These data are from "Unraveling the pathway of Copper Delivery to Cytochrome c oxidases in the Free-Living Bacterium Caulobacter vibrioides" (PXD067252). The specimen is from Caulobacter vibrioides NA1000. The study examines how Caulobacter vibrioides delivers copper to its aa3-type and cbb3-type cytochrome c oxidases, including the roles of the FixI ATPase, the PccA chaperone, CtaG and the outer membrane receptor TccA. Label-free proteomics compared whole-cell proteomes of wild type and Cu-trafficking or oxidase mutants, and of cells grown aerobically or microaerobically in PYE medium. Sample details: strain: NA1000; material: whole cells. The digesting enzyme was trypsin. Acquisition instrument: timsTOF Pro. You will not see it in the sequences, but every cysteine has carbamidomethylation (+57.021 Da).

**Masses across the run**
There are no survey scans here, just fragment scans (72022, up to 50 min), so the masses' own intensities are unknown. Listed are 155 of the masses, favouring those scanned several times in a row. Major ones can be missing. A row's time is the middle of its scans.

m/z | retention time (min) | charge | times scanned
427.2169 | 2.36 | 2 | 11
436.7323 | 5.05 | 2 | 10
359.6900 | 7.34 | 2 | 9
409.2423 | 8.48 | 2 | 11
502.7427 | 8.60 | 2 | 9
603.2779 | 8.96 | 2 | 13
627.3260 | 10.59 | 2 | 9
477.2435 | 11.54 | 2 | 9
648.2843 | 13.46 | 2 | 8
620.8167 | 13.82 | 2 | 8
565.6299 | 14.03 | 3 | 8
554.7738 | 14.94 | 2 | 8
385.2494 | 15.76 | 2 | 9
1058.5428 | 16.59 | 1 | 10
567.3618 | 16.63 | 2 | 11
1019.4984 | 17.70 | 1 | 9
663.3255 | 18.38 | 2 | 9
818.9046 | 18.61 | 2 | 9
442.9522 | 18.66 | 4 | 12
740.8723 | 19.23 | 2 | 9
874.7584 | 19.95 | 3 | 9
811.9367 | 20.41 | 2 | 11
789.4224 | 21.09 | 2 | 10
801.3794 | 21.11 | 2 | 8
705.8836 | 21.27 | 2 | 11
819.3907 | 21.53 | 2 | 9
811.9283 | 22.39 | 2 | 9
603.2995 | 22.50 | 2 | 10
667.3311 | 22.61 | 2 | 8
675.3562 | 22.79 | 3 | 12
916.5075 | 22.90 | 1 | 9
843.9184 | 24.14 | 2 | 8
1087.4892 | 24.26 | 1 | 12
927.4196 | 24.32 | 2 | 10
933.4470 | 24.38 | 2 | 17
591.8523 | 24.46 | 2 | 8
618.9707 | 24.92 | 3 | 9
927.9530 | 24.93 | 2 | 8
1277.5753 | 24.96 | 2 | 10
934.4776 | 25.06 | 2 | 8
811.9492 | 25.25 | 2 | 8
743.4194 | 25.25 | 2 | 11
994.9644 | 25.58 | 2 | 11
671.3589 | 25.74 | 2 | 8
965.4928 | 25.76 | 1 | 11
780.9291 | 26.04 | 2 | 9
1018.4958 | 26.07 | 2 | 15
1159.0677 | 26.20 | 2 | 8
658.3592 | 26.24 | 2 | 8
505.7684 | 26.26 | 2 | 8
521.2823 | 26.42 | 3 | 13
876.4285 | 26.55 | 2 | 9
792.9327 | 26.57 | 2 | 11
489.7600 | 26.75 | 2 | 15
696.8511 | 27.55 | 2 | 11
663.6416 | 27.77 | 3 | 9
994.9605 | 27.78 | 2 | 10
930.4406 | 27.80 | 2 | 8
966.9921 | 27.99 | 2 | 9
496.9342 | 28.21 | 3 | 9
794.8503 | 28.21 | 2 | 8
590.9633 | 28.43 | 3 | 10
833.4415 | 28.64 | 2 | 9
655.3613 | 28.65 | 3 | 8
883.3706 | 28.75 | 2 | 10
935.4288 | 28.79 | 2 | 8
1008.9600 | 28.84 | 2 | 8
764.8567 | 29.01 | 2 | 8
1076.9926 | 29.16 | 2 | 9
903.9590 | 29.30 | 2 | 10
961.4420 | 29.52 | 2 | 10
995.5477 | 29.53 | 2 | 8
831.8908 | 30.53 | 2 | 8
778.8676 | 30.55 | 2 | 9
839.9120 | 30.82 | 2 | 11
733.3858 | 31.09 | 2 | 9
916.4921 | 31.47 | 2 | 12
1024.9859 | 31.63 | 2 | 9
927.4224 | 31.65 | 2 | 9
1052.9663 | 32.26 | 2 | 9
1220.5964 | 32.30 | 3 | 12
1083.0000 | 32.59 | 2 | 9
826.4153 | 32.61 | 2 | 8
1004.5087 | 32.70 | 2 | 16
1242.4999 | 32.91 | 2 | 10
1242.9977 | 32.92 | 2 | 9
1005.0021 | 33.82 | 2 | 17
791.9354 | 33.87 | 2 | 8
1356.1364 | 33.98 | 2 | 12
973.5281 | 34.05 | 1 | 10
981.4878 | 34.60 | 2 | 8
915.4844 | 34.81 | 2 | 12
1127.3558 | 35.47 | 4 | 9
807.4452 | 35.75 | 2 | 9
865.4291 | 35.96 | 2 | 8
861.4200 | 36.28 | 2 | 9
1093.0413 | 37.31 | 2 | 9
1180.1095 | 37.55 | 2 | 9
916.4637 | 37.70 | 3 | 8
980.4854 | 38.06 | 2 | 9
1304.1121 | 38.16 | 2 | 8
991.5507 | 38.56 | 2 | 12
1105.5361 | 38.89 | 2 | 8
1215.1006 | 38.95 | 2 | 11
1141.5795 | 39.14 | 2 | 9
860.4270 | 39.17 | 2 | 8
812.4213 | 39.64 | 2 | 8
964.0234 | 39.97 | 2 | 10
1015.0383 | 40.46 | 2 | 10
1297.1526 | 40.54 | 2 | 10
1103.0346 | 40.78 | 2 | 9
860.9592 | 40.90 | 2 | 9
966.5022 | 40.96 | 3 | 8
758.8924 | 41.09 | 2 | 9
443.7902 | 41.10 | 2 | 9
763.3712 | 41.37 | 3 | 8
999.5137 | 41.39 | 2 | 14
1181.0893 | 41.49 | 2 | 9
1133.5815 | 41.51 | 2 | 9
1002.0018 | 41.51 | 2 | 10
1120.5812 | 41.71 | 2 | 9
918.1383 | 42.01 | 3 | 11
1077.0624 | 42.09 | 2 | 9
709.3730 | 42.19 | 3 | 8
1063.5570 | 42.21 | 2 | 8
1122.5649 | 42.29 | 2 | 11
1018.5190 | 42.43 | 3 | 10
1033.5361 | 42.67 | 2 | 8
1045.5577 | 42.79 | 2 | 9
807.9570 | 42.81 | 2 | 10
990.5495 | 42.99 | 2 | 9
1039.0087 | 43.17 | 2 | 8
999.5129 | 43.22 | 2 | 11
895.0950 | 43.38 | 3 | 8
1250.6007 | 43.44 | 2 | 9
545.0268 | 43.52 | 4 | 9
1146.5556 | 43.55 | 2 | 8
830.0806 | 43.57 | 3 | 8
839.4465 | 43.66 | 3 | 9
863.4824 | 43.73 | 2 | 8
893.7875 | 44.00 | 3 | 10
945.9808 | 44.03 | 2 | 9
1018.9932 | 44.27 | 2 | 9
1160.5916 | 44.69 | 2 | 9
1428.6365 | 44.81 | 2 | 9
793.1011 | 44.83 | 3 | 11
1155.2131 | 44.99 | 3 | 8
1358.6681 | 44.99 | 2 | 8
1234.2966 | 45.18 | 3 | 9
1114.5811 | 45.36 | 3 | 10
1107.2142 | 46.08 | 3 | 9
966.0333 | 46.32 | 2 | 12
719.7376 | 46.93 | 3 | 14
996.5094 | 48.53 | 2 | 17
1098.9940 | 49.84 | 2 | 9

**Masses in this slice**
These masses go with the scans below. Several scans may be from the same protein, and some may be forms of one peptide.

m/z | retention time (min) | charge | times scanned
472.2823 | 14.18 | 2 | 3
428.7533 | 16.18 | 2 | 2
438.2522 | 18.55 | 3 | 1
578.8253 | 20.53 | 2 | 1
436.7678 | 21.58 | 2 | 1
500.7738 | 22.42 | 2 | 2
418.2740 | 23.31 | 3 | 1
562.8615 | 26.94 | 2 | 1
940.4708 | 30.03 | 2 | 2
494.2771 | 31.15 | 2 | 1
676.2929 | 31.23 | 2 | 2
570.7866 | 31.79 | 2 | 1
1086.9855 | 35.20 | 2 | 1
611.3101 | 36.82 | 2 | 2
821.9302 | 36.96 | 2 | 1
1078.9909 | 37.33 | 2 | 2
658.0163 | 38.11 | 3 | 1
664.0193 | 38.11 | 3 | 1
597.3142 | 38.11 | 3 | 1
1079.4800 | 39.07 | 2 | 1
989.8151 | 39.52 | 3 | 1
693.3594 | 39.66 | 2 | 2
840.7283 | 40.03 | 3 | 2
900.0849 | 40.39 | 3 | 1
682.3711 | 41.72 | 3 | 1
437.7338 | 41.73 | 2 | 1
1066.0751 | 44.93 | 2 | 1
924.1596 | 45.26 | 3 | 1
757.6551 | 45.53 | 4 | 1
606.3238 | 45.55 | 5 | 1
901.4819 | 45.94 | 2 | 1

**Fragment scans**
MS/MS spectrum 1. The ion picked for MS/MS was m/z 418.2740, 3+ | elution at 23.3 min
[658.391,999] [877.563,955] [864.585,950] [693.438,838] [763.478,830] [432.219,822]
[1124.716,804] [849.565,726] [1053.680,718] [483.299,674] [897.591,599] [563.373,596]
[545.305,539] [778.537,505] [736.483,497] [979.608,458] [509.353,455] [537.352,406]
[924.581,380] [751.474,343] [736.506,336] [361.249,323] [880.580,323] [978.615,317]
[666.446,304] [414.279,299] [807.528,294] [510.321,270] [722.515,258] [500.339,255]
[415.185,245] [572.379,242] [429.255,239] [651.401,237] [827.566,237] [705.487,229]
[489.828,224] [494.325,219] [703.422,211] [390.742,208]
Proposed peptide: KAGVAVRPILTK (confidence 90%)
From: Coenzyme A biosynthesis bifunctional protein CoaBC (coaBC, A0A0H3CEG5)
Peak assignments: 361.25 y3, 897.59 y8, 1053.68 y10, 1124.72 y11, 489.83 y9-H2O^2, 494.33 b10-H2O^2

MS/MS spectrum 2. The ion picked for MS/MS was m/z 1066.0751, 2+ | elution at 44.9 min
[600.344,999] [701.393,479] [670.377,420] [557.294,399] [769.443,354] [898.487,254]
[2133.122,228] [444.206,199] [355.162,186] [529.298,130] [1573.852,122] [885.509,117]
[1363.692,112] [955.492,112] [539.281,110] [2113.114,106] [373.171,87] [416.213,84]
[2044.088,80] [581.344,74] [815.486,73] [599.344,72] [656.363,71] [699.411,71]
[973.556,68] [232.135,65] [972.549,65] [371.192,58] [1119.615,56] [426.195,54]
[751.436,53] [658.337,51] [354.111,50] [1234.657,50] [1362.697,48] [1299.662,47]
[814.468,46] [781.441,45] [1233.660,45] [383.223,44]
Proposed peptide: AATEALLVEGGFSALTPSAIGR (confidence 99%)
From: TetR-family transcriptional regulator (CCNA_02745, A0A0H3CBC7)
Peak assignments: 600.34 y6, 701.39 y7, 814.47 y8, 885.51 y9, 972.55 y10, 1119.62 y11, 1233.66 y13, 1362.70 y14, 373.17 b4, 444.21 b5, 557.29 b6, 670.38 b7, 769.44 b8, 898.49 b9, 355.16 b4-H2O, 426.20 b5-H2O, 539.28 b6-H2O, 751.44 b8-H2O, 1299.66 b14-H2O, 416.21 a5, 529.30 a6, 973.56 y10 13C, 1234.66 y13 13C

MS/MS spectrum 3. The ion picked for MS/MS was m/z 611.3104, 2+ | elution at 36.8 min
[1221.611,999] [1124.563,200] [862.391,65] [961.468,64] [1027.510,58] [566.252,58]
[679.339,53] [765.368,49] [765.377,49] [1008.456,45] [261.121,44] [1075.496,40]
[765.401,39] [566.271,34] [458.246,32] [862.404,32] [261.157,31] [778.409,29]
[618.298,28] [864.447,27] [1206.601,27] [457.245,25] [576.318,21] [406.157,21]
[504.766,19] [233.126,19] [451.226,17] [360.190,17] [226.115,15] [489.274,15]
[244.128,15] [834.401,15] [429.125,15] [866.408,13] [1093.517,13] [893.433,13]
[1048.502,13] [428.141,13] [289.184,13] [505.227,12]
Proposed peptide: PPYVFEEVNK (confidence 99%)
From: Aminotransferase (CCNA_01446, A0A0H3C7C8)
Peak assignments: 261.16 y2, 489.27 y4, 765.38 y6, 864.45 y7, 1027.51 y8, 1124.56 y9, 457.25 b4, 862.40 b7, 961.47 b8, 244.13 y2-NH3, 834.40 a7, 1221.61 p, 360.19 PYV internal, 505.23 VFEE internal

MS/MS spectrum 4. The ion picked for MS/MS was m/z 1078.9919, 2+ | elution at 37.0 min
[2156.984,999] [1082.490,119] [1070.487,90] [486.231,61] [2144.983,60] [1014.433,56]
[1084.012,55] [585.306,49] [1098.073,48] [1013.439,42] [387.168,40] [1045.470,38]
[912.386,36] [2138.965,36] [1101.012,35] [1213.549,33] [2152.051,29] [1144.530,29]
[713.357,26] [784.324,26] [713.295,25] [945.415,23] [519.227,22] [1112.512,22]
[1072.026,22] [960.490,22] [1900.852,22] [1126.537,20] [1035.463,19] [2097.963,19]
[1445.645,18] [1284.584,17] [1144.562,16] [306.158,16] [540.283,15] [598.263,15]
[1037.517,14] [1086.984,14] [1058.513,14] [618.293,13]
Proposed peptide: WAEVVQCATVTGAADYEMR (confidence 99%)
From: Lrp-family transcriptional regulator (CCNA_03281, A0A0H3CCW8)
Peak assignments: 306.16 y2, 598.26 y4, 713.30 y5, 784.32 y6, 912.39 y8, 1013.44 y9, 1112.51 y10, 1213.55 y11, 1284.58 y12, 387.17 b3, 486.23 b4, 585.31 b5, 713.36 b6, 1045.47 b9, 1144.53 b10, 1126.54 b10-H2O, 1070.49 p-NH3^2

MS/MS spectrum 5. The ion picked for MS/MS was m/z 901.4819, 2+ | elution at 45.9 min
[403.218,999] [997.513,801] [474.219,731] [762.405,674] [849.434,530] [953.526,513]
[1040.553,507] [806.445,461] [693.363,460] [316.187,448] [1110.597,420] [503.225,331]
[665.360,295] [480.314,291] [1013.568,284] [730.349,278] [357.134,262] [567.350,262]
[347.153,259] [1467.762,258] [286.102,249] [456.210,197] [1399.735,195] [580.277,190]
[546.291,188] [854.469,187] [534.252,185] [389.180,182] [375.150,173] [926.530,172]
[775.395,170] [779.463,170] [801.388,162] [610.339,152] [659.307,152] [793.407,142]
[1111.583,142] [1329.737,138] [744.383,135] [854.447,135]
Proposed peptide: N[Deamidated]STAVPLGLVSPYVSPLS (confidence 85%)
From: Lrp-family transcriptional regulator (CCNA_03281, A0A0H3CCW8)
Peak assignments: 316.19 y3, 403.22 y4, 762.41 y7, 849.43 y8, 375.15 b4, 474.22 b5, 854.47 b9, 953.53 b10, 1040.55 b11, 1399.74 b14, 744.38 y7-H2O, 286.10 b3-H2O, 357.13 b4-H2O, 456.21 b5-H2O, 347.15 a4, 480.31 PLGLV internal, 567.35 PLGLVS internal

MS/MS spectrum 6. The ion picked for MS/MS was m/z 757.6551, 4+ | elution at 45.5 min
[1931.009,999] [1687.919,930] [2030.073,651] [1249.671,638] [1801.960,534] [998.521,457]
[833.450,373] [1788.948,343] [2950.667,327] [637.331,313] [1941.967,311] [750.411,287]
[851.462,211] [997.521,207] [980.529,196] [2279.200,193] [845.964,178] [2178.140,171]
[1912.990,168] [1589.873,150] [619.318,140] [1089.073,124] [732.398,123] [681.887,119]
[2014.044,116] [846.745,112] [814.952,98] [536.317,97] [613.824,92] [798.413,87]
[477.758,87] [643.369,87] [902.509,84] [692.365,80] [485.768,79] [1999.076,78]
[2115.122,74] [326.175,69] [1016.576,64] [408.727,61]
Proposed peptide: EKGGPPALTFVENPDILATLSASGPHRPR (confidence 90%)
From: Coenzyme A biosynthesis bifunctional protein CoaBC (coaBC, A0A0H3CEG5)
Peak assignments: 1249.67 y12, 681.89 y13^2, 1687.92 y16, 1801.96 y17, 1931.01 y18, 2030.07 y19, 1089.07 y20^2, 637.33 b7, 750.41 b8, 851.46 b9, 998.52 b10, 613.82 b12^2, 1912.99 y18-H2O, 619.32 b7-H2O, 732.40 b8-H2O, 833.45 b9-H2O, 980.53 b10-H2O

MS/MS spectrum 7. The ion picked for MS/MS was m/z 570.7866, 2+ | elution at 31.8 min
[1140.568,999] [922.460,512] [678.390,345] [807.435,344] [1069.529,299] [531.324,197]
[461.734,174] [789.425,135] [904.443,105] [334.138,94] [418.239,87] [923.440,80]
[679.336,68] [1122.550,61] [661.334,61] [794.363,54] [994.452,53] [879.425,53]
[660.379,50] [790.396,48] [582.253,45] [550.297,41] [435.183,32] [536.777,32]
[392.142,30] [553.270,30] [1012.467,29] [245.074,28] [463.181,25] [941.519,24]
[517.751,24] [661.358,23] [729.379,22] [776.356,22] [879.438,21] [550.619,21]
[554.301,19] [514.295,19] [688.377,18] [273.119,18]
Proposed peptide: AFDEFLRDK (confidence 99%)
From: Lrp-family transcriptional regulator (CCNA_03281, A0A0H3CCW8)
Peak assignments: 418.24 y3, 531.32 y4, 678.39 y5, 807.44 y6, 922.46 y7, 461.73 y7^2, 1069.53 y8, 334.14 b3, 463.18 b4, 879.44 b7, 994.45 b8, 514.30 y4-NH3, 660.38 y5-H2O, 789.43 y6-H2O, 904.44 y7-H2O, 435.18 a4, 1140.57 p, 245.07 DE internal, 392.14 FDE internal

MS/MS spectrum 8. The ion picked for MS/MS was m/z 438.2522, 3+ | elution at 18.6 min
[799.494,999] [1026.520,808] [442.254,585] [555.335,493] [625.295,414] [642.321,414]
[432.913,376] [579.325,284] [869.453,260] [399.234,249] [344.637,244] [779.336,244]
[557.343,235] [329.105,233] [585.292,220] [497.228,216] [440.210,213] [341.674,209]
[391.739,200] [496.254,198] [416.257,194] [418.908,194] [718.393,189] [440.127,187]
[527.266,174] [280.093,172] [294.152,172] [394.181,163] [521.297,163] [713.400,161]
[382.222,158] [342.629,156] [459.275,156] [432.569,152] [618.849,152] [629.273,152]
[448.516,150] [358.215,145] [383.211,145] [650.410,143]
Proposed peptide: RLEDAGVIQRR (confidence 99%)
From: Lrp-family transcriptional regulator (CCNA_03281, A0A0H3CCW8)
Peak assignments: 459.28 y3, 799.49 y7, 399.23 b3, 585.29 b5, 642.32 b6, 442.25 y3-NH3, 555.34 y4-NH3, 391.74 y7-NH3^2, 1026.52 y9-NH3, 496.25 b4-H2O, 497.23 b4-NH3, 625.30 b6-NH3

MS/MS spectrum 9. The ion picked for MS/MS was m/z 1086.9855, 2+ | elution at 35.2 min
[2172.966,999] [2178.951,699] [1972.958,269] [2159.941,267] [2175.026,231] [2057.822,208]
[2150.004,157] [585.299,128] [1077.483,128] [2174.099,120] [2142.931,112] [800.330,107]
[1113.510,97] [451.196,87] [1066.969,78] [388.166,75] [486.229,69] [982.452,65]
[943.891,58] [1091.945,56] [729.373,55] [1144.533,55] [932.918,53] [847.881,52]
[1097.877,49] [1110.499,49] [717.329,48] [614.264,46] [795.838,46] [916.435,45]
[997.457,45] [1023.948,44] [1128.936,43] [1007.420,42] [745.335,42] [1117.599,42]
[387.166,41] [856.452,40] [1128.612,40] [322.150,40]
Against scan 4, this peptide measures about 15.99 Da heavier. Recurring here: scan 4's b3, b4, b5 and b10. Moved by the same mass: scan 4's y2 to 322.15, y4 to 614.26, y6 to 800.33.
Proposed peptide: WAEVVQCATVTGAADYEM[Oxidation]R (confidence 90%)
From: Lrp-family transcriptional regulator (CCNA_03281, A0A0H3CCW8)
Peak assignments: 322.15 y2, 451.20 y3, 614.26 y4, 800.33 y6, 387.17 b3, 486.23 b4, 585.30 b5, 1144.53 b10, 1110.50 y10-H2O, 2172.97 p

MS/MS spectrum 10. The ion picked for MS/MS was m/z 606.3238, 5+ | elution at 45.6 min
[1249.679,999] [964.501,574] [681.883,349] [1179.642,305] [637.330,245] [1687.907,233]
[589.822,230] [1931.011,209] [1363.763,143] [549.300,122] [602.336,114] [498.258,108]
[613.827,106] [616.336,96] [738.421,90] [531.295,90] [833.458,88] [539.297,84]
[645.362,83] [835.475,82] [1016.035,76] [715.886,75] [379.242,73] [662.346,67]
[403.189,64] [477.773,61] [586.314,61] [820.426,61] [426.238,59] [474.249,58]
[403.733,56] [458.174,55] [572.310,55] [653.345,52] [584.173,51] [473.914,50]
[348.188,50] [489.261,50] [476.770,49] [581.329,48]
Same neutral mass as scan 6, in a different charge state and at about the same time. Recurring here: that scan's b7, b12^2, y12, y13^2, y16 and y18.
Proposed peptide: EKGGPPALTFVENPDILATLSASGPHRPR (confidence 90%)
From: Coenzyme A biosynthesis bifunctional protein CoaBC (coaBC, A0A0H3CEG5)
Peak assignments: 964.50 y9, 539.30 y10^2, 589.82 y11^2, 1249.68 y12, 681.88 y13^2, 738.42 y14^2, 1687.91 y16, 1931.01 y18, 637.33 b7, 426.24 b9^2, 549.30 b11^2, 613.83 b12^2, 645.36 y5-NH3, 474.25 y9-NH3^2, 616.34 y12-H2O^2, 835.48 y16-H2O^2, 833.46 b9-H2O, 662.35 b13-NH3^2, 348.19 TFV internal

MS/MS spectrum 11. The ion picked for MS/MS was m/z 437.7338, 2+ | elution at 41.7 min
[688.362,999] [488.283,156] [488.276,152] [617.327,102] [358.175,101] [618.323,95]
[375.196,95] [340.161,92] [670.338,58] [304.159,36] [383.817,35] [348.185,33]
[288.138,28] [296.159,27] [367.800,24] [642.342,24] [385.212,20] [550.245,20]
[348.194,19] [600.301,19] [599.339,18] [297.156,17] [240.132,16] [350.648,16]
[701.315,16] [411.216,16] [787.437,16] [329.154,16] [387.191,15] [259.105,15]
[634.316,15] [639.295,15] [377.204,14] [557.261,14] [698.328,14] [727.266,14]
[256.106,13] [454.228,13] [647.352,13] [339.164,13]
Proposed peptide: SVAEIAER (confidence 99%)
From: Lrp-family transcriptional regulator (CCNA_03281, A0A0H3CCW8)
Peak assignments: 304.16 y2, 375.20 y3, 488.28 y4, 617.33 y5, 688.36 y6, 787.44 y7, 387.19 b4, 358.18 y3-NH3, 600.30 y5-NH3, 385.21 y7-H2O^2, 240.13 b3-H2O

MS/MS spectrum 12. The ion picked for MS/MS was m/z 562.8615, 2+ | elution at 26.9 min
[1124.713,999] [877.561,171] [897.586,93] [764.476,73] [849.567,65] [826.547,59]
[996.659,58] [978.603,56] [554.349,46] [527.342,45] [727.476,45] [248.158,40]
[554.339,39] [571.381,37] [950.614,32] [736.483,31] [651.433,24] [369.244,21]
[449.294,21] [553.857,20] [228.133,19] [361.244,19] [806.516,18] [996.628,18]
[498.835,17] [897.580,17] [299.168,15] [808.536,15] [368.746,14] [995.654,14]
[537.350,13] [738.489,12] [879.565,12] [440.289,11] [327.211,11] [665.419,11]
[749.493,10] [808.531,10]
Proposed peptide: AGVAVRPILTK (confidence 99%)
From: Coenzyme A biosynthesis bifunctional protein CoaBC (coaBC, A0A0H3CEG5)
Peak assignments: 248.16 y2, 361.24 y3, 571.38 y5, 727.48 y6, 826.55 y7, 897.59 y8, 449.29 y8^2, 996.66 y9, 498.84 y9^2, 527.34 y10^2, 228.13 b3, 299.17 b4, 554.34 b6, 764.48 b8, 877.56 b9, 978.60 b10, 808.54 y7-H2O, 879.57 y8-H2O, 440.29 y8-H2O^2, 736.48 a8, 849.57 a9, 950.61 a10, 553.86 p-H2O^2, 554.35 p-NH3^2, 1124.71 p, 327.21 AVR internal

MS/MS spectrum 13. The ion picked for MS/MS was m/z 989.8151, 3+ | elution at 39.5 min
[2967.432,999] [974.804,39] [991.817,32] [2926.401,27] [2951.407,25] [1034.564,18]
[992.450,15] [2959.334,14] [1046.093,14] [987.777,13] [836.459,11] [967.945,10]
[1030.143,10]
Proposed peptide: LRAEGTDIIDFGMGNPDMPTPQHIVDK (confidence 60%)
From: Aminotransferase (CCNA_01446, A0A0H3C7C8), if the peptide is right
Peak assignments: 836.46 y7, 1034.56 y9, 2967.43 p

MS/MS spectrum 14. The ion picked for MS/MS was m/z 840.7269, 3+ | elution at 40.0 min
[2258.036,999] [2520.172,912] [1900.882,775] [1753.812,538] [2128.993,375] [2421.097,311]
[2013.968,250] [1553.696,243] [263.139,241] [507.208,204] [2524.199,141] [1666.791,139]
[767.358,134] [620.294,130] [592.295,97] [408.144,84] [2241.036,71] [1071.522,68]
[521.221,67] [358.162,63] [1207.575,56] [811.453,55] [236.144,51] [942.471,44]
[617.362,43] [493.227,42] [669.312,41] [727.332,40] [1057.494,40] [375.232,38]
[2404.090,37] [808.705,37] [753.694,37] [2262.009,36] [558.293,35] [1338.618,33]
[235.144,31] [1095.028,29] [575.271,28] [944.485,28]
Proposed peptide: VYEDLFSLTDEHEMGHIELSR (confidence 99%)
From: Coenzyme A biosynthesis bifunctional protein CoaBC (coaBC, A0A0H3CEG5)
Peak assignments: 375.23 y3, 617.36 y5, 1071.52 y9, 669.31 y11^2, 1553.70 y13, 1666.79 y14, 1753.81 y15, 1900.88 y16, 2013.97 y17, 2128.99 y18, 2258.04 y19, 2421.10 y20, 263.14 b2, 507.21 b4, 620.29 b5, 767.36 b6, 2404.09 y20-NH3, 235.14 a2, 592.30 a5, 2520.17 p, 358.16 EDL internal, 521.22 YEDL internal

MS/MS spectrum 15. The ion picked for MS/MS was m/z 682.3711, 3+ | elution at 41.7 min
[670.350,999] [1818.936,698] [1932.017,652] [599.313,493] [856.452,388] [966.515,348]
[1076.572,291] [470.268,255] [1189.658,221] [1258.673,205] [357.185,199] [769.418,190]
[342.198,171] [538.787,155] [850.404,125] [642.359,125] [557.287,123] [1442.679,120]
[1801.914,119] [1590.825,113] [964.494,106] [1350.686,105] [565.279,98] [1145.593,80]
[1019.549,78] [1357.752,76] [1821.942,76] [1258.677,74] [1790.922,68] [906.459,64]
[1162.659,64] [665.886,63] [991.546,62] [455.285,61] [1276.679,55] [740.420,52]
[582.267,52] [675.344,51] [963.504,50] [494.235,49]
Proposed peptide: ILDLIQHDAGLSVAEIAE[Dehydrated]R (confidence 85%)
From: Lrp-family transcriptional regulator (CCNA_03281, A0A0H3CCW8)
Peak assignments: 357.19 y3, 470.27 y4, 599.31 y5, 670.35 y6, 769.42 y7, 856.45 y8, 675.34 y13^2, 1590.83 y15, 1818.94 y17, 1932.02 y18, 966.52 y18^2, 342.20 b3, 455.29 b4, 1019.55 b9, 1076.57 b10, 538.79 b10^2, 1189.66 b11, 1276.68 b12, 1801.91 y17-NH3, 1258.68 b12-H2O, 1357.75 b13-H2O, 494.24 IQHD internal

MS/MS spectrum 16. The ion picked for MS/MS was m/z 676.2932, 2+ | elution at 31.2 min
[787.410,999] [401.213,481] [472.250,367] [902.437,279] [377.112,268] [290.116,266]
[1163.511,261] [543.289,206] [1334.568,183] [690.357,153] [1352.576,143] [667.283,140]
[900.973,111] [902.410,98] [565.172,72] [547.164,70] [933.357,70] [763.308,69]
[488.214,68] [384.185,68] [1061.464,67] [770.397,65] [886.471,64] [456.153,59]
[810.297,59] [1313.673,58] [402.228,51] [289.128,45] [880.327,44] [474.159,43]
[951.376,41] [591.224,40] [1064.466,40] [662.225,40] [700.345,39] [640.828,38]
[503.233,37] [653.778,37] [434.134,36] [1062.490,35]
Proposed peptide: GMTCDPFAAPER (confidence 99%)
From: Lysyl-tRNA synthetase (CCNA_00757, A0A0H3C7Q6)
Peak assignments: 401.21 y3, 472.25 y4, 543.29 y5, 690.36 y6, 787.41 y7, 902.44 y8, 1163.51 y10, 290.12 b3, 565.17 b5, 662.23 b6, 880.33 b8, 951.38 b9, 384.19 y3-NH3, 547.16 b5-H2O, 933.36 b9-H2O, 667.28 p-H2O^2, 377.11 TCD internal

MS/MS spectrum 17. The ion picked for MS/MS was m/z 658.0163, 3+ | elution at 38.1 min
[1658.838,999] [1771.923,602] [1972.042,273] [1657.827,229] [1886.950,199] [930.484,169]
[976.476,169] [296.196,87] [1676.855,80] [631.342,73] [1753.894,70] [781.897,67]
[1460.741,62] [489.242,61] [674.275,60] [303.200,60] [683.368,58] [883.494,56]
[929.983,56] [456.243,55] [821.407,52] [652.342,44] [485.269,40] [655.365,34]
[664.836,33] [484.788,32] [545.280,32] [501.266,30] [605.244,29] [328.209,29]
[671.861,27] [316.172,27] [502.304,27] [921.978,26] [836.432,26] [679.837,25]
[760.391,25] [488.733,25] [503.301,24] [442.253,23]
Proposed peptide: LSLPTKENLDT[Dehydrated]FEQAVGK (confidence 55%); alternatively LSLPTKENLD[Dehydrated]TFEQAVGK (confidence 30%)
The site of the modification is ambiguous.
From: Lrp-family transcriptional regulator (CCNA_03281, A0A0H3CCW8)
Peak assignments for the leading candidate: 303.20 y3, 502.30 y5, 631.34 y6, 316.17 y6^2, 976.48 y9, 488.73 y9^2, 545.28 y10^2, 1460.74 y13, 1658.84 y15, 1771.92 y16, 929.98 y17^2, 883.49 b8, 442.25 b8^2, 485.27 y5-NH3, 760.39 y7-H2O, 821.41 y15-NH3^2, 1753.89 y16-H2O, 296.20 b3-H2O, 652.34 p-NH3^3, 1972.04 p, 456.24 PTKE internal, 683.37 PTKENL internal

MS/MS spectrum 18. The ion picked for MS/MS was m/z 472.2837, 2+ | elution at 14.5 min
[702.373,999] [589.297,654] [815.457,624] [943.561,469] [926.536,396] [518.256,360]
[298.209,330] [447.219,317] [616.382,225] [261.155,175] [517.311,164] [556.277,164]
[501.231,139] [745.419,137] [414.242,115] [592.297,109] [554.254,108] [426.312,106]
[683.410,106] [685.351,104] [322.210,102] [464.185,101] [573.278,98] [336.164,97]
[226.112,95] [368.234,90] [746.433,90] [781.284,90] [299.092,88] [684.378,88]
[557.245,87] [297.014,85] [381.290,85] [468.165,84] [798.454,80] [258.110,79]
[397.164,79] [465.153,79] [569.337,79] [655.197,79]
Proposed peptide: KLLAAGENK (confidence 99%)
From: Lysyl-tRNA synthetase (CCNA_00757, A0A0H3C7Q6)
Peak assignments: 261.16 y2, 447.22 y4, 518.26 y5, 589.30 y6, 702.37 y7, 815.46 y8, 426.31 b4, 683.41 b7, 501.23 y5-NH3, 684.38 y7-H2O, 685.35 y7-NH3, 943.56 p, 258.11 AGE internal, 298.21 LLA internal

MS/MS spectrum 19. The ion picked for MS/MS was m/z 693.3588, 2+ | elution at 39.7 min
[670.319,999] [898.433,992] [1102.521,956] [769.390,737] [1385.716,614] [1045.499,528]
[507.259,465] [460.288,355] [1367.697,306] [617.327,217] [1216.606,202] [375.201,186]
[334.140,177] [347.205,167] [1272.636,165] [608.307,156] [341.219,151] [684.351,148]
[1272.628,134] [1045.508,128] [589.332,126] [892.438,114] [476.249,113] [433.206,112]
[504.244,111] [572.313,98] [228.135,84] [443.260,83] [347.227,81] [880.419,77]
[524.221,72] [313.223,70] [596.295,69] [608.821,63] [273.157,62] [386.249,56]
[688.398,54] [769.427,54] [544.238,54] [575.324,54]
Proposed peptide: LGLGFEVYCTVK (confidence 99%)
From: Lrp-family transcriptional regulator (CCNA_03281, A0A0H3CCW8)
Peak assignments: 347.23 y3, 507.26 y4, 670.32 y5, 769.39 y6, 898.43 y7, 1045.50 y8, 1102.52 y9, 608.31 y10^2, 1272.63 y11, 341.22 b4, 617.33 b6, 880.42 y7-H2O, 313.22 a4, 589.33 a6, 684.35 p-H2O^2, 1385.72 p, 228.14 GLG internal, 334.14 GFE internal, 375.20 GLGF internal, 433.21 GFEV internal

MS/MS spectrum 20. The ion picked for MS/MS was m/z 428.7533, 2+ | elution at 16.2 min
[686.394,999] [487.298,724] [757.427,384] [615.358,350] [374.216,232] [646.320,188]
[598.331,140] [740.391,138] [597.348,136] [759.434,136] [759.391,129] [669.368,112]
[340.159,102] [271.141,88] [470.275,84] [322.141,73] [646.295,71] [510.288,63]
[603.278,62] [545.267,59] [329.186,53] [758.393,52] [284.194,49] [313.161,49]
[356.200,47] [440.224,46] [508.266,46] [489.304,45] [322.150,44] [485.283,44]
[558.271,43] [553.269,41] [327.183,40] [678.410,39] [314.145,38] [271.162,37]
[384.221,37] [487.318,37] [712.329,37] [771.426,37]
Proposed peptide: VAAQIAQR (confidence 99%)
From: Coenzyme A biosynthesis bifunctional protein CoaBC (coaBC, A0A0H3CEG5)
Peak assignments: 374.22 y3, 487.30 y4, 615.36 y5, 686.39 y6, 757.43 y7, 470.28 y4-NH3, 598.33 y5-NH3, 669.37 y6-NH3, 271.14 AAQ internal, 384.22 AAQI internal

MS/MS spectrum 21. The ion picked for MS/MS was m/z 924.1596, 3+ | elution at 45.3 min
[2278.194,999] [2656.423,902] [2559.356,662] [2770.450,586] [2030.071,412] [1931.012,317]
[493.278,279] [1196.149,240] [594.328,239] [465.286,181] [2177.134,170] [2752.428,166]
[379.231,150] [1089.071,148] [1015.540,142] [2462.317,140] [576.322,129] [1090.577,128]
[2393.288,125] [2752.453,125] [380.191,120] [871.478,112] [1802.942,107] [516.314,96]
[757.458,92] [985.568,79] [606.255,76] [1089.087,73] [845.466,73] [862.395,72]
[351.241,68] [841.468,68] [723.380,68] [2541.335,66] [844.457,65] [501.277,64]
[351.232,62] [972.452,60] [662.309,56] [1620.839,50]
Compared with scan 6, this peptide measures about 257.13 Da lighter. The peaks in common include scan 6's y18, y19 and y20^2. Shifted by that mass: scan 6's b7 to 380.19 (b5 here), b8 to 493.28 (b6 here), b9 to 594.33 (b7 here).
Proposed peptide: GGPPALTFVENPDILATLSASGPHRPR (confidence 90%)
From: Coenzyme A biosynthesis bifunctional protein CoaBC (coaBC, A0A0H3CEG5)
Peak assignments: 844.46 y16^2, 1931.01 y18, 2030.07 y19, 1015.54 y19^2, 2177.13 y20, 1089.07 y20^2, 2278.19 y21, 1196.15 y22^2, 2462.32 y23, 2559.36 y24, 2656.42 y25, 380.19 b5, 493.28 b6, 594.33 b7, 2541.34 y24-H2O, 576.32 b7-H2O, 723.38 b8-H2O, 2770.45 p, 379.23 PPAL internal
Likely also present: VQFATDAELDAAVQVAAK/2 at m/z 923.98, with 516.31 y5, 757.46 y8, 862.40 b8, 985.57 y10

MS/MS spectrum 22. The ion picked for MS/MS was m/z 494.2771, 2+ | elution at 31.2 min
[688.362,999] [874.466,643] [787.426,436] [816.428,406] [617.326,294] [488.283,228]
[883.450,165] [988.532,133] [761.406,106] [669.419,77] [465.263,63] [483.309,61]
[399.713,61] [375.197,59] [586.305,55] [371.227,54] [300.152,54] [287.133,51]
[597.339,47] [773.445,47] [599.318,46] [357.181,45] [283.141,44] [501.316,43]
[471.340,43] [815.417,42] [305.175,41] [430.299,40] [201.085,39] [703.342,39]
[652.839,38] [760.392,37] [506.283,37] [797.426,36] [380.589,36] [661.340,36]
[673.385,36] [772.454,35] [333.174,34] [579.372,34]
Relative to scan 11, the neutral mass is about 113.09 Da heavier. Shared peaks include scan 11's y3, y4, y5, y6 and y7.
Proposed peptide: LSVAEIAER (confidence 99%)
From: Lrp-family transcriptional regulator (CCNA_03281, A0A0H3CCW8)
Peak assignments: 375.20 y3, 488.28 y4, 617.33 y5, 688.36 y6, 787.43 y7, 874.47 y8, 371.23 b4, 287.13 y2-NH3, 357.18 y3-H2O, 599.32 y5-H2O, 201.09 AE internal, 300.15 VAE internal

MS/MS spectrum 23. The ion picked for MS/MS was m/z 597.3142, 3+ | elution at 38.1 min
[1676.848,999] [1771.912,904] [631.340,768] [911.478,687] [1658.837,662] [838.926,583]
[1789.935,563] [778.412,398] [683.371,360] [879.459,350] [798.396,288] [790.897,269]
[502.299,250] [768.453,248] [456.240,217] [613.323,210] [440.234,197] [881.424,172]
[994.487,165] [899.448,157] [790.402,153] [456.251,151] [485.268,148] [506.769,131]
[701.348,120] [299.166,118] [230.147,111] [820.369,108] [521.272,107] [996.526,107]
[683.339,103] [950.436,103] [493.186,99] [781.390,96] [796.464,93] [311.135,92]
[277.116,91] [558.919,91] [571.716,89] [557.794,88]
Proposed peptide: LPTKENLDTFEQAVGK (confidence 99%)
From: Lrp-family transcriptional regulator (CCNA_03281, A0A0H3CCW8)
Peak assignments: 502.30 y5, 631.34 y6, 778.41 y7, 879.46 y8, 440.23 y8^2, 994.49 y9, 790.40 y14^2, 1676.85 y15, 838.93 y15^2, 683.37 b6, 796.46 b7, 911.48 b8, 456.24 b8^2, 506.77 b9^2, 485.27 y5-NH3, 613.32 y6-H2O, 781.39 y14-H2O^2, 1658.84 y15-H2O, 1789.94 p, 790.90 y14^2 13C

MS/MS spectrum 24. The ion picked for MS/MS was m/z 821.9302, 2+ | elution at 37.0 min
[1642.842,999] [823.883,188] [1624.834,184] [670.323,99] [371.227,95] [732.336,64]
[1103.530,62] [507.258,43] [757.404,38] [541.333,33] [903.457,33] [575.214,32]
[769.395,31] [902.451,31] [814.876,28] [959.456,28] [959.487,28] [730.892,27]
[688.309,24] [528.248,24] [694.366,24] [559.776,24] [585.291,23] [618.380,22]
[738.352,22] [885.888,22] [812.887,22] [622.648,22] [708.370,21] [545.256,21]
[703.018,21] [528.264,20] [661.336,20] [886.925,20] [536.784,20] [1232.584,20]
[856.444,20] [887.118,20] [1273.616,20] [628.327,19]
Relative to scan 19, this peptide measures about 257.14 Da heavier. Shared peaks include scan 19's y4, y5 and y6.
Proposed peptide: EKLGLGFEVYCTVK (confidence 90%)
From: Lrp-family transcriptional regulator (CCNA_03281, A0A0H3CCW8)
Peak assignments: 507.26 y4, 670.32 y5, 769.40 y6, 757.40 y13^2, 371.23 b3, 541.33 b5, 1642.84 p

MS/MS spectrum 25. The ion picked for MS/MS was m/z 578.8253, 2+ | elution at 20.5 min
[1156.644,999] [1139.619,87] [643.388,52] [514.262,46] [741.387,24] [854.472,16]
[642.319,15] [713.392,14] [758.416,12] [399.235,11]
Against scan 8, this peptide measures about 156.10 Da lighter. Shared peaks include that scan's b3 and b6. Shifted by that mass: that scan's y7 to 643.39 (y6 here).
Proposed peptide: RLEDAGVIQR (confidence 90%)
From: Lrp-family transcriptional regulator (CCNA_03281, A0A0H3CCW8)
Peak assignments: 643.39 y6, 758.42 y7, 399.24 b3, 514.26 b4, 642.32 b6, 741.39 b7, 854.47 b8, 713.39 a7, 1156.64 p

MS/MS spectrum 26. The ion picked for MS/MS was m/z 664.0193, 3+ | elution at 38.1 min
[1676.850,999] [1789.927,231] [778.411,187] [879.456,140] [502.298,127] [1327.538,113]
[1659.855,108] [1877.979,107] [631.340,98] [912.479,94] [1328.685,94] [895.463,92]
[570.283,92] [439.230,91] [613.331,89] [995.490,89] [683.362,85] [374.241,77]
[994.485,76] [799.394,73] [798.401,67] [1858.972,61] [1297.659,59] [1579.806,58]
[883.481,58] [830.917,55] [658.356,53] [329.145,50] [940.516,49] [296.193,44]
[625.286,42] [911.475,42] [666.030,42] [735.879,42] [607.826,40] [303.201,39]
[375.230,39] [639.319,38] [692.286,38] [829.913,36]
Compared with scan 23, the neutral mass is about 200.12 Da heavier. The peaks in common include that scan's y5, y6, y7, y8, y9 and y15. Shifted by that mass: that scan's b6 to 883.48 (b8 here).
Proposed peptide: LSLPTKENLDTFEQAVGK (confidence 99%)
From: Lrp-family transcriptional regulator (CCNA_03281, A0A0H3CCW8)
Peak assignments: 303.20 y3, 374.24 y4, 502.30 y5, 631.34 y6, 778.41 y7, 879.46 y8, 994.49 y9, 1579.81 y14, 1676.85 y15, 1789.93 y16, 895.46 y16^2, 883.48 b8, 613.33 y6-H2O, 829.91 y15-H2O^2, 1858.97 y17-H2O, 296.19 b3-H2O, 735.88 b13-H2O^2, 658.36 p-NH3^3, 329.15 EQA internal, 995.49 y9 13C

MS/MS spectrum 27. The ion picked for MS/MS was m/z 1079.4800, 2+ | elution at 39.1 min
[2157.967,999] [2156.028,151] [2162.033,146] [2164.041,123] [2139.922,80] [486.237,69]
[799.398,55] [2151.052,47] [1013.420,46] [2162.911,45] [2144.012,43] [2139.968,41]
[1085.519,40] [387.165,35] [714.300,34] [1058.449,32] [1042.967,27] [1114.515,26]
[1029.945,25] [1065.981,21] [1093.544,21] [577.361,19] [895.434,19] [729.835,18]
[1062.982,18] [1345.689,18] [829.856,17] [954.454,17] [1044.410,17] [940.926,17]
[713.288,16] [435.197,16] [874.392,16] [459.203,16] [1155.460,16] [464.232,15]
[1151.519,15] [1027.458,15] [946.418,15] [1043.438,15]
Proposed peptide: WAEVVQCATVTGAADYEMR with an M+1 precursor (confidence 40%); alternatively WAEVVQ[Deamidated]CATVTGAADYEMR (confidence 25%)
The extra dalton could be deamidation or an isotope peak.
From: Lrp-family transcriptional regulator (CCNA_03281, A0A0H3CCW8), if the peptide is right
Peak assignments for the leading candidate: 435.20 y3, 713.29 y5, 1013.42 y9, 387.17 b3, 486.24 b4, 714.30 y13-NH3^2, 1027.46 b9-H2O

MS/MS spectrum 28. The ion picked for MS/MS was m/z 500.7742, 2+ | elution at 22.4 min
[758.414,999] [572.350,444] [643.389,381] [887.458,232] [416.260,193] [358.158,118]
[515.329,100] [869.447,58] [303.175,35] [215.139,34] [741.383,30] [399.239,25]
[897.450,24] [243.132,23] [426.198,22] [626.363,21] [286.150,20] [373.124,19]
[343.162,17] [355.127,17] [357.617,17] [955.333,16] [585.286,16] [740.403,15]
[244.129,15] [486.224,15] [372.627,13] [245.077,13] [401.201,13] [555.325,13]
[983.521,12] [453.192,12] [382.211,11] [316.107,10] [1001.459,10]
Relative to scan 25, the neutral mass is about 156.10 Da lighter. Shared peaks include scan 25's y6 and y7. Moved by the same mass: that scan's b3 to 243.13 (b2 here), b4 to 358.16 (b3 here), b6 to 486.22 (b5 here), b7 to 585.29 (b6 here).
Proposed peptide: LEDAGVIQR (confidence 99%)
From: Lrp-family transcriptional regulator (CCNA_03281, A0A0H3CCW8)
Peak assignments: 303.18 y2, 416.26 y3, 515.33 y4, 572.35 y5, 643.39 y6, 758.41 y7, 887.46 y8, 243.13 b2, 358.16 b3, 486.22 b5, 585.29 b6, 286.15 y2-NH3, 399.24 y3-NH3, 555.33 y5-NH3, 626.36 y6-NH3, 740.40 y7-H2O, 741.38 y7-NH3, 869.45 y8-H2O, 215.14 a2, 245.08 ED internal, 343.16 DAGV internal

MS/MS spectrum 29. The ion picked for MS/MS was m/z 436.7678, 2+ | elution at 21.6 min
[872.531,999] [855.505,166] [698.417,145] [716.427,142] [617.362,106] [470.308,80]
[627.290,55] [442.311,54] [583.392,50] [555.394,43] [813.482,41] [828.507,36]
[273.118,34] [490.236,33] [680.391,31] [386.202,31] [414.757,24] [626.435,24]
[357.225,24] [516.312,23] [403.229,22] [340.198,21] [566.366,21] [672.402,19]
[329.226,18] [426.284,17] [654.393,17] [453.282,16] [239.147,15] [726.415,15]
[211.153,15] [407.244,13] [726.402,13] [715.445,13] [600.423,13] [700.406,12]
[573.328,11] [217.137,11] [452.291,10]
Proposed peptide: RVTILDR (confidence 99%)
From: Lrp-family transcriptional regulator (CCNA_03281, A0A0H3CCW8)
Peak assignments: 403.23 y3, 516.31 y4, 617.36 y5, 716.43 y6, 357.23 b3, 470.31 b4, 583.39 b5, 698.42 b6, 273.12 y2-NH3, 386.20 y3-NH3, 239.15 b2-NH3, 340.20 b3-NH3, 453.28 b4-NH3, 566.37 b5-NH3, 329.23 a3, 442.31 a4, 555.39 a5, 872.53 p

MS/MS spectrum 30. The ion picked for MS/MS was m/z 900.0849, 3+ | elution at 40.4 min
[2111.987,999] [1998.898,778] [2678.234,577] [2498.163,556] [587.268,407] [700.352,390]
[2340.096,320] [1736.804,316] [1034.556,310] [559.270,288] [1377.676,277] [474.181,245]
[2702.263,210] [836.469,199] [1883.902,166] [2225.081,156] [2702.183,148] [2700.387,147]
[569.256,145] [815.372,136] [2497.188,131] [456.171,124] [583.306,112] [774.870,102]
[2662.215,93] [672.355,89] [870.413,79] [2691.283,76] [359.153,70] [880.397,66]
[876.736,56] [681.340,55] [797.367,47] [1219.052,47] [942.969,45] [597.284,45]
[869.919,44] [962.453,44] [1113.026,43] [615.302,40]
Proposed peptide: AEGTDIIDFGMGNPDMPTPQHIVDK (confidence 99%)
From: Aminotransferase (CCNA_01446, A0A0H3C7C8)
Peak assignments: 836.47 y7, 1034.56 y9, 583.31 y10^2, 1377.68 y12, 774.87 y14^2, 1736.80 y16, 1883.90 y17, 1998.90 y18, 2111.99 y19, 2225.08 y20, 1113.03 y20^2, 2340.10 y21, 2498.16 y23, 359.15 b4, 474.18 b5, 587.27 b6, 700.35 b7, 815.37 b8, 962.45 b9, 1219.05 b23^2, 456.17 b5-H2O, 569.26 b6-H2O, 797.37 b8-H2O, 559.27 a6, 672.36 a7

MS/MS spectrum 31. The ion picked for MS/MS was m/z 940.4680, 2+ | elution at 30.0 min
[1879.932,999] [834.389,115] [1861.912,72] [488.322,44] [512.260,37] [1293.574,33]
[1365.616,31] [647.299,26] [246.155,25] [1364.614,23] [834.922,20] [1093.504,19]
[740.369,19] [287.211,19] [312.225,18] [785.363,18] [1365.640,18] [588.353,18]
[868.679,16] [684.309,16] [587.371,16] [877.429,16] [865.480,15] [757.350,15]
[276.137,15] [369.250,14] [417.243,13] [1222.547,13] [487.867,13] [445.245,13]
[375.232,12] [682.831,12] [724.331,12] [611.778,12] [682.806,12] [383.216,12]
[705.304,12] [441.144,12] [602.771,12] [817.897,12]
Proposed peptide: LVVGFAAETDHVEEHAR (confidence 99%)
From: Coenzyme A biosynthesis bifunctional protein CoaBC (coaBC, A0A0H3CEG5)
Peak assignments: 246.16 y2, 383.22 y3, 512.26 y4, 740.37 y6, 877.43 y7, 1093.50 y9, 1222.55 y10, 611.78 y10^2, 1293.57 y11, 647.30 y11^2, 1364.61 y12, 682.81 y12^2, 834.39 y15^2, 312.23 b3, 369.25 b4, 817.90 b15^2, 602.77 y10-H2O^2, 1879.93 p, 276.14 GFA internal, 1365.62 y12 13C

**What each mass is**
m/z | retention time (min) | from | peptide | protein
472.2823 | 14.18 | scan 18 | KLLAAGENK | Lysyl-tRNA synthetase (A0A0H3C7Q6)
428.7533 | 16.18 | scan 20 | VAAQIAQR | coaBC
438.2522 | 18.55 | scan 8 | RLEDAGVIQRR | Lrp-family transcriptional regulator (A0A0H3CCW8)
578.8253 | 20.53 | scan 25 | RLEDAGVIQR | Lrp-family transcriptional regulator (A0A0H3CCW8)
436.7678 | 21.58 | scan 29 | RVTILDR | Lrp-family transcriptional regulator (A0A0H3CCW8)
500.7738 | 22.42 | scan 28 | LEDAGVIQR | Lrp-family transcriptional regulator (A0A0H3CCW8)
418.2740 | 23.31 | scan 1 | KAGVAVRPILTK | coaBC
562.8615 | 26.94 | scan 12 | AGVAVRPILTK | coaBC
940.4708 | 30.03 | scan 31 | LVVGFAAETDHVEEHAR | coaBC
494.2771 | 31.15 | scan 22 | LSVAEIAER | Lrp-family transcriptional regulator (A0A0H3CCW8)
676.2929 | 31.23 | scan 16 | GMTCDPFAAPER | Lysyl-tRNA synthetase (A0A0H3C7Q6)
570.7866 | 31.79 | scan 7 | AFDEFLRDK | Lrp-family transcriptional regulator (A0A0H3CCW8)
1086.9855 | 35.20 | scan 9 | WAEVVQCATVTGAADYEM[Oxidation]R | Lrp-family transcriptional regulator (A0A0H3CCW8)
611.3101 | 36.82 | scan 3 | PPYVFEEVNK | Aminotransferase (A0A0H3C7C8)
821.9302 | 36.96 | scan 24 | EKLGLGFEVYCTVK | Lrp-family transcriptional regulator (A0A0H3CCW8)
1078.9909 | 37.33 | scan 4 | WAEVVQCATVTGAADYEMR | Lrp-family transcriptional regulator (A0A0H3CCW8)
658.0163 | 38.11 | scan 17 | LSLPTKENLDT[Dehydrated]FEQAVGK (site uncertain) | Lrp-family transcriptional regulator (A0A0H3CCW8)
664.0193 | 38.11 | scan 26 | LSLPTKENLDTFEQAVGK | Lrp-family transcriptional regulator (A0A0H3CCW8)
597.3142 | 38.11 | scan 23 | LPTKENLDTFEQAVGK | Lrp-family transcriptional regulator (A0A0H3CCW8)
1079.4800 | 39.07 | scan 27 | WAEVVQCATVTGAADYEMR with an M+1 precursor (only a guess) | Lrp-family transcriptional regulator (A0A0H3CCW8), if the peptide is right
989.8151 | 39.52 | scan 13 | LRAEGTDIIDFGMGNPDMPTPQHIVDK (uncertain) | Aminotransferase (A0A0H3C7C8), if the peptide is right
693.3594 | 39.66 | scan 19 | LGLGFEVYCTVK | Lrp-family transcriptional regulator (A0A0H3CCW8)
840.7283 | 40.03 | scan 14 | VYEDLFSLTDEHEMGHIELSR | coaBC
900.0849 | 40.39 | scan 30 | AEGTDIIDFGMGNPDMPTPQHIVDK | Aminotransferase (A0A0H3C7C8)
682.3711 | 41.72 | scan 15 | ILDLIQHDAGLSVAEIAE[Dehydrated]R | Lrp-family transcriptional regulator (A0A0H3CCW8)
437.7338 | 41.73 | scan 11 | SVAEIAER | Lrp-family transcriptional regulator (A0A0H3CCW8)
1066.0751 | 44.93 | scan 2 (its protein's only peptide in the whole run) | AATEALLVEGGFSALTPSAIGR | TetR-family transcriptional regulator (A0A0H3CBC7) (rests on one peptide)
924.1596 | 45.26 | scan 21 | GGPPALTFVENPDILATLSASGPHRPR | coaBC
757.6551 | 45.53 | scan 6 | EKGGPPALTFVENPDILATLSASGPHRPR | coaBC
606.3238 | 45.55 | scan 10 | EKGGPPALTFVENPDILATLSASGPHRPR | coaBC
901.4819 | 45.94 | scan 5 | N[Deamidated]STAVPLGLVSPYVSPLS | Lrp-family transcriptional regulator (A0A0H3CCW8)

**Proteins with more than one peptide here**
- Scans 1, 6, 10, 12, 14, 20, 21 and 31: 7 peptides of Coenzyme A biosynthesis bifunctional protein CoaBC (coaBC, A0A0H3CEG5). These scans cover residues 28-39, 58-78, 292-337 and 385-392 of its 398 residues.
- Scans 3 and 30: 2 peptides of Aminotransferase (CCNA_01446, A0A0H3C7C8). These scans cover residues 12-21 and 28-52 of its 406 residues. Scan 13 may belong here too.
- Scans 4, 5, 7, 8, 9, 11, 15, 17, 19, 22, 23, 24, 25, 26, 28 and 29: 14 peptides of Lrp-family transcriptional regulator (CCNA_03281, A0A0H3CCW8). These scans cover residues 12-30, 44-111, 119-127 and 148-165 of its 165 residues. Scan 27 may belong here too.
- Scans 16 and 18: 2 peptides of Lysyl-tRNA synthetase (CCNA_00757, A0A0H3C7Q6). These scans cover residues 91-99 and 159-170 of its 352 residues.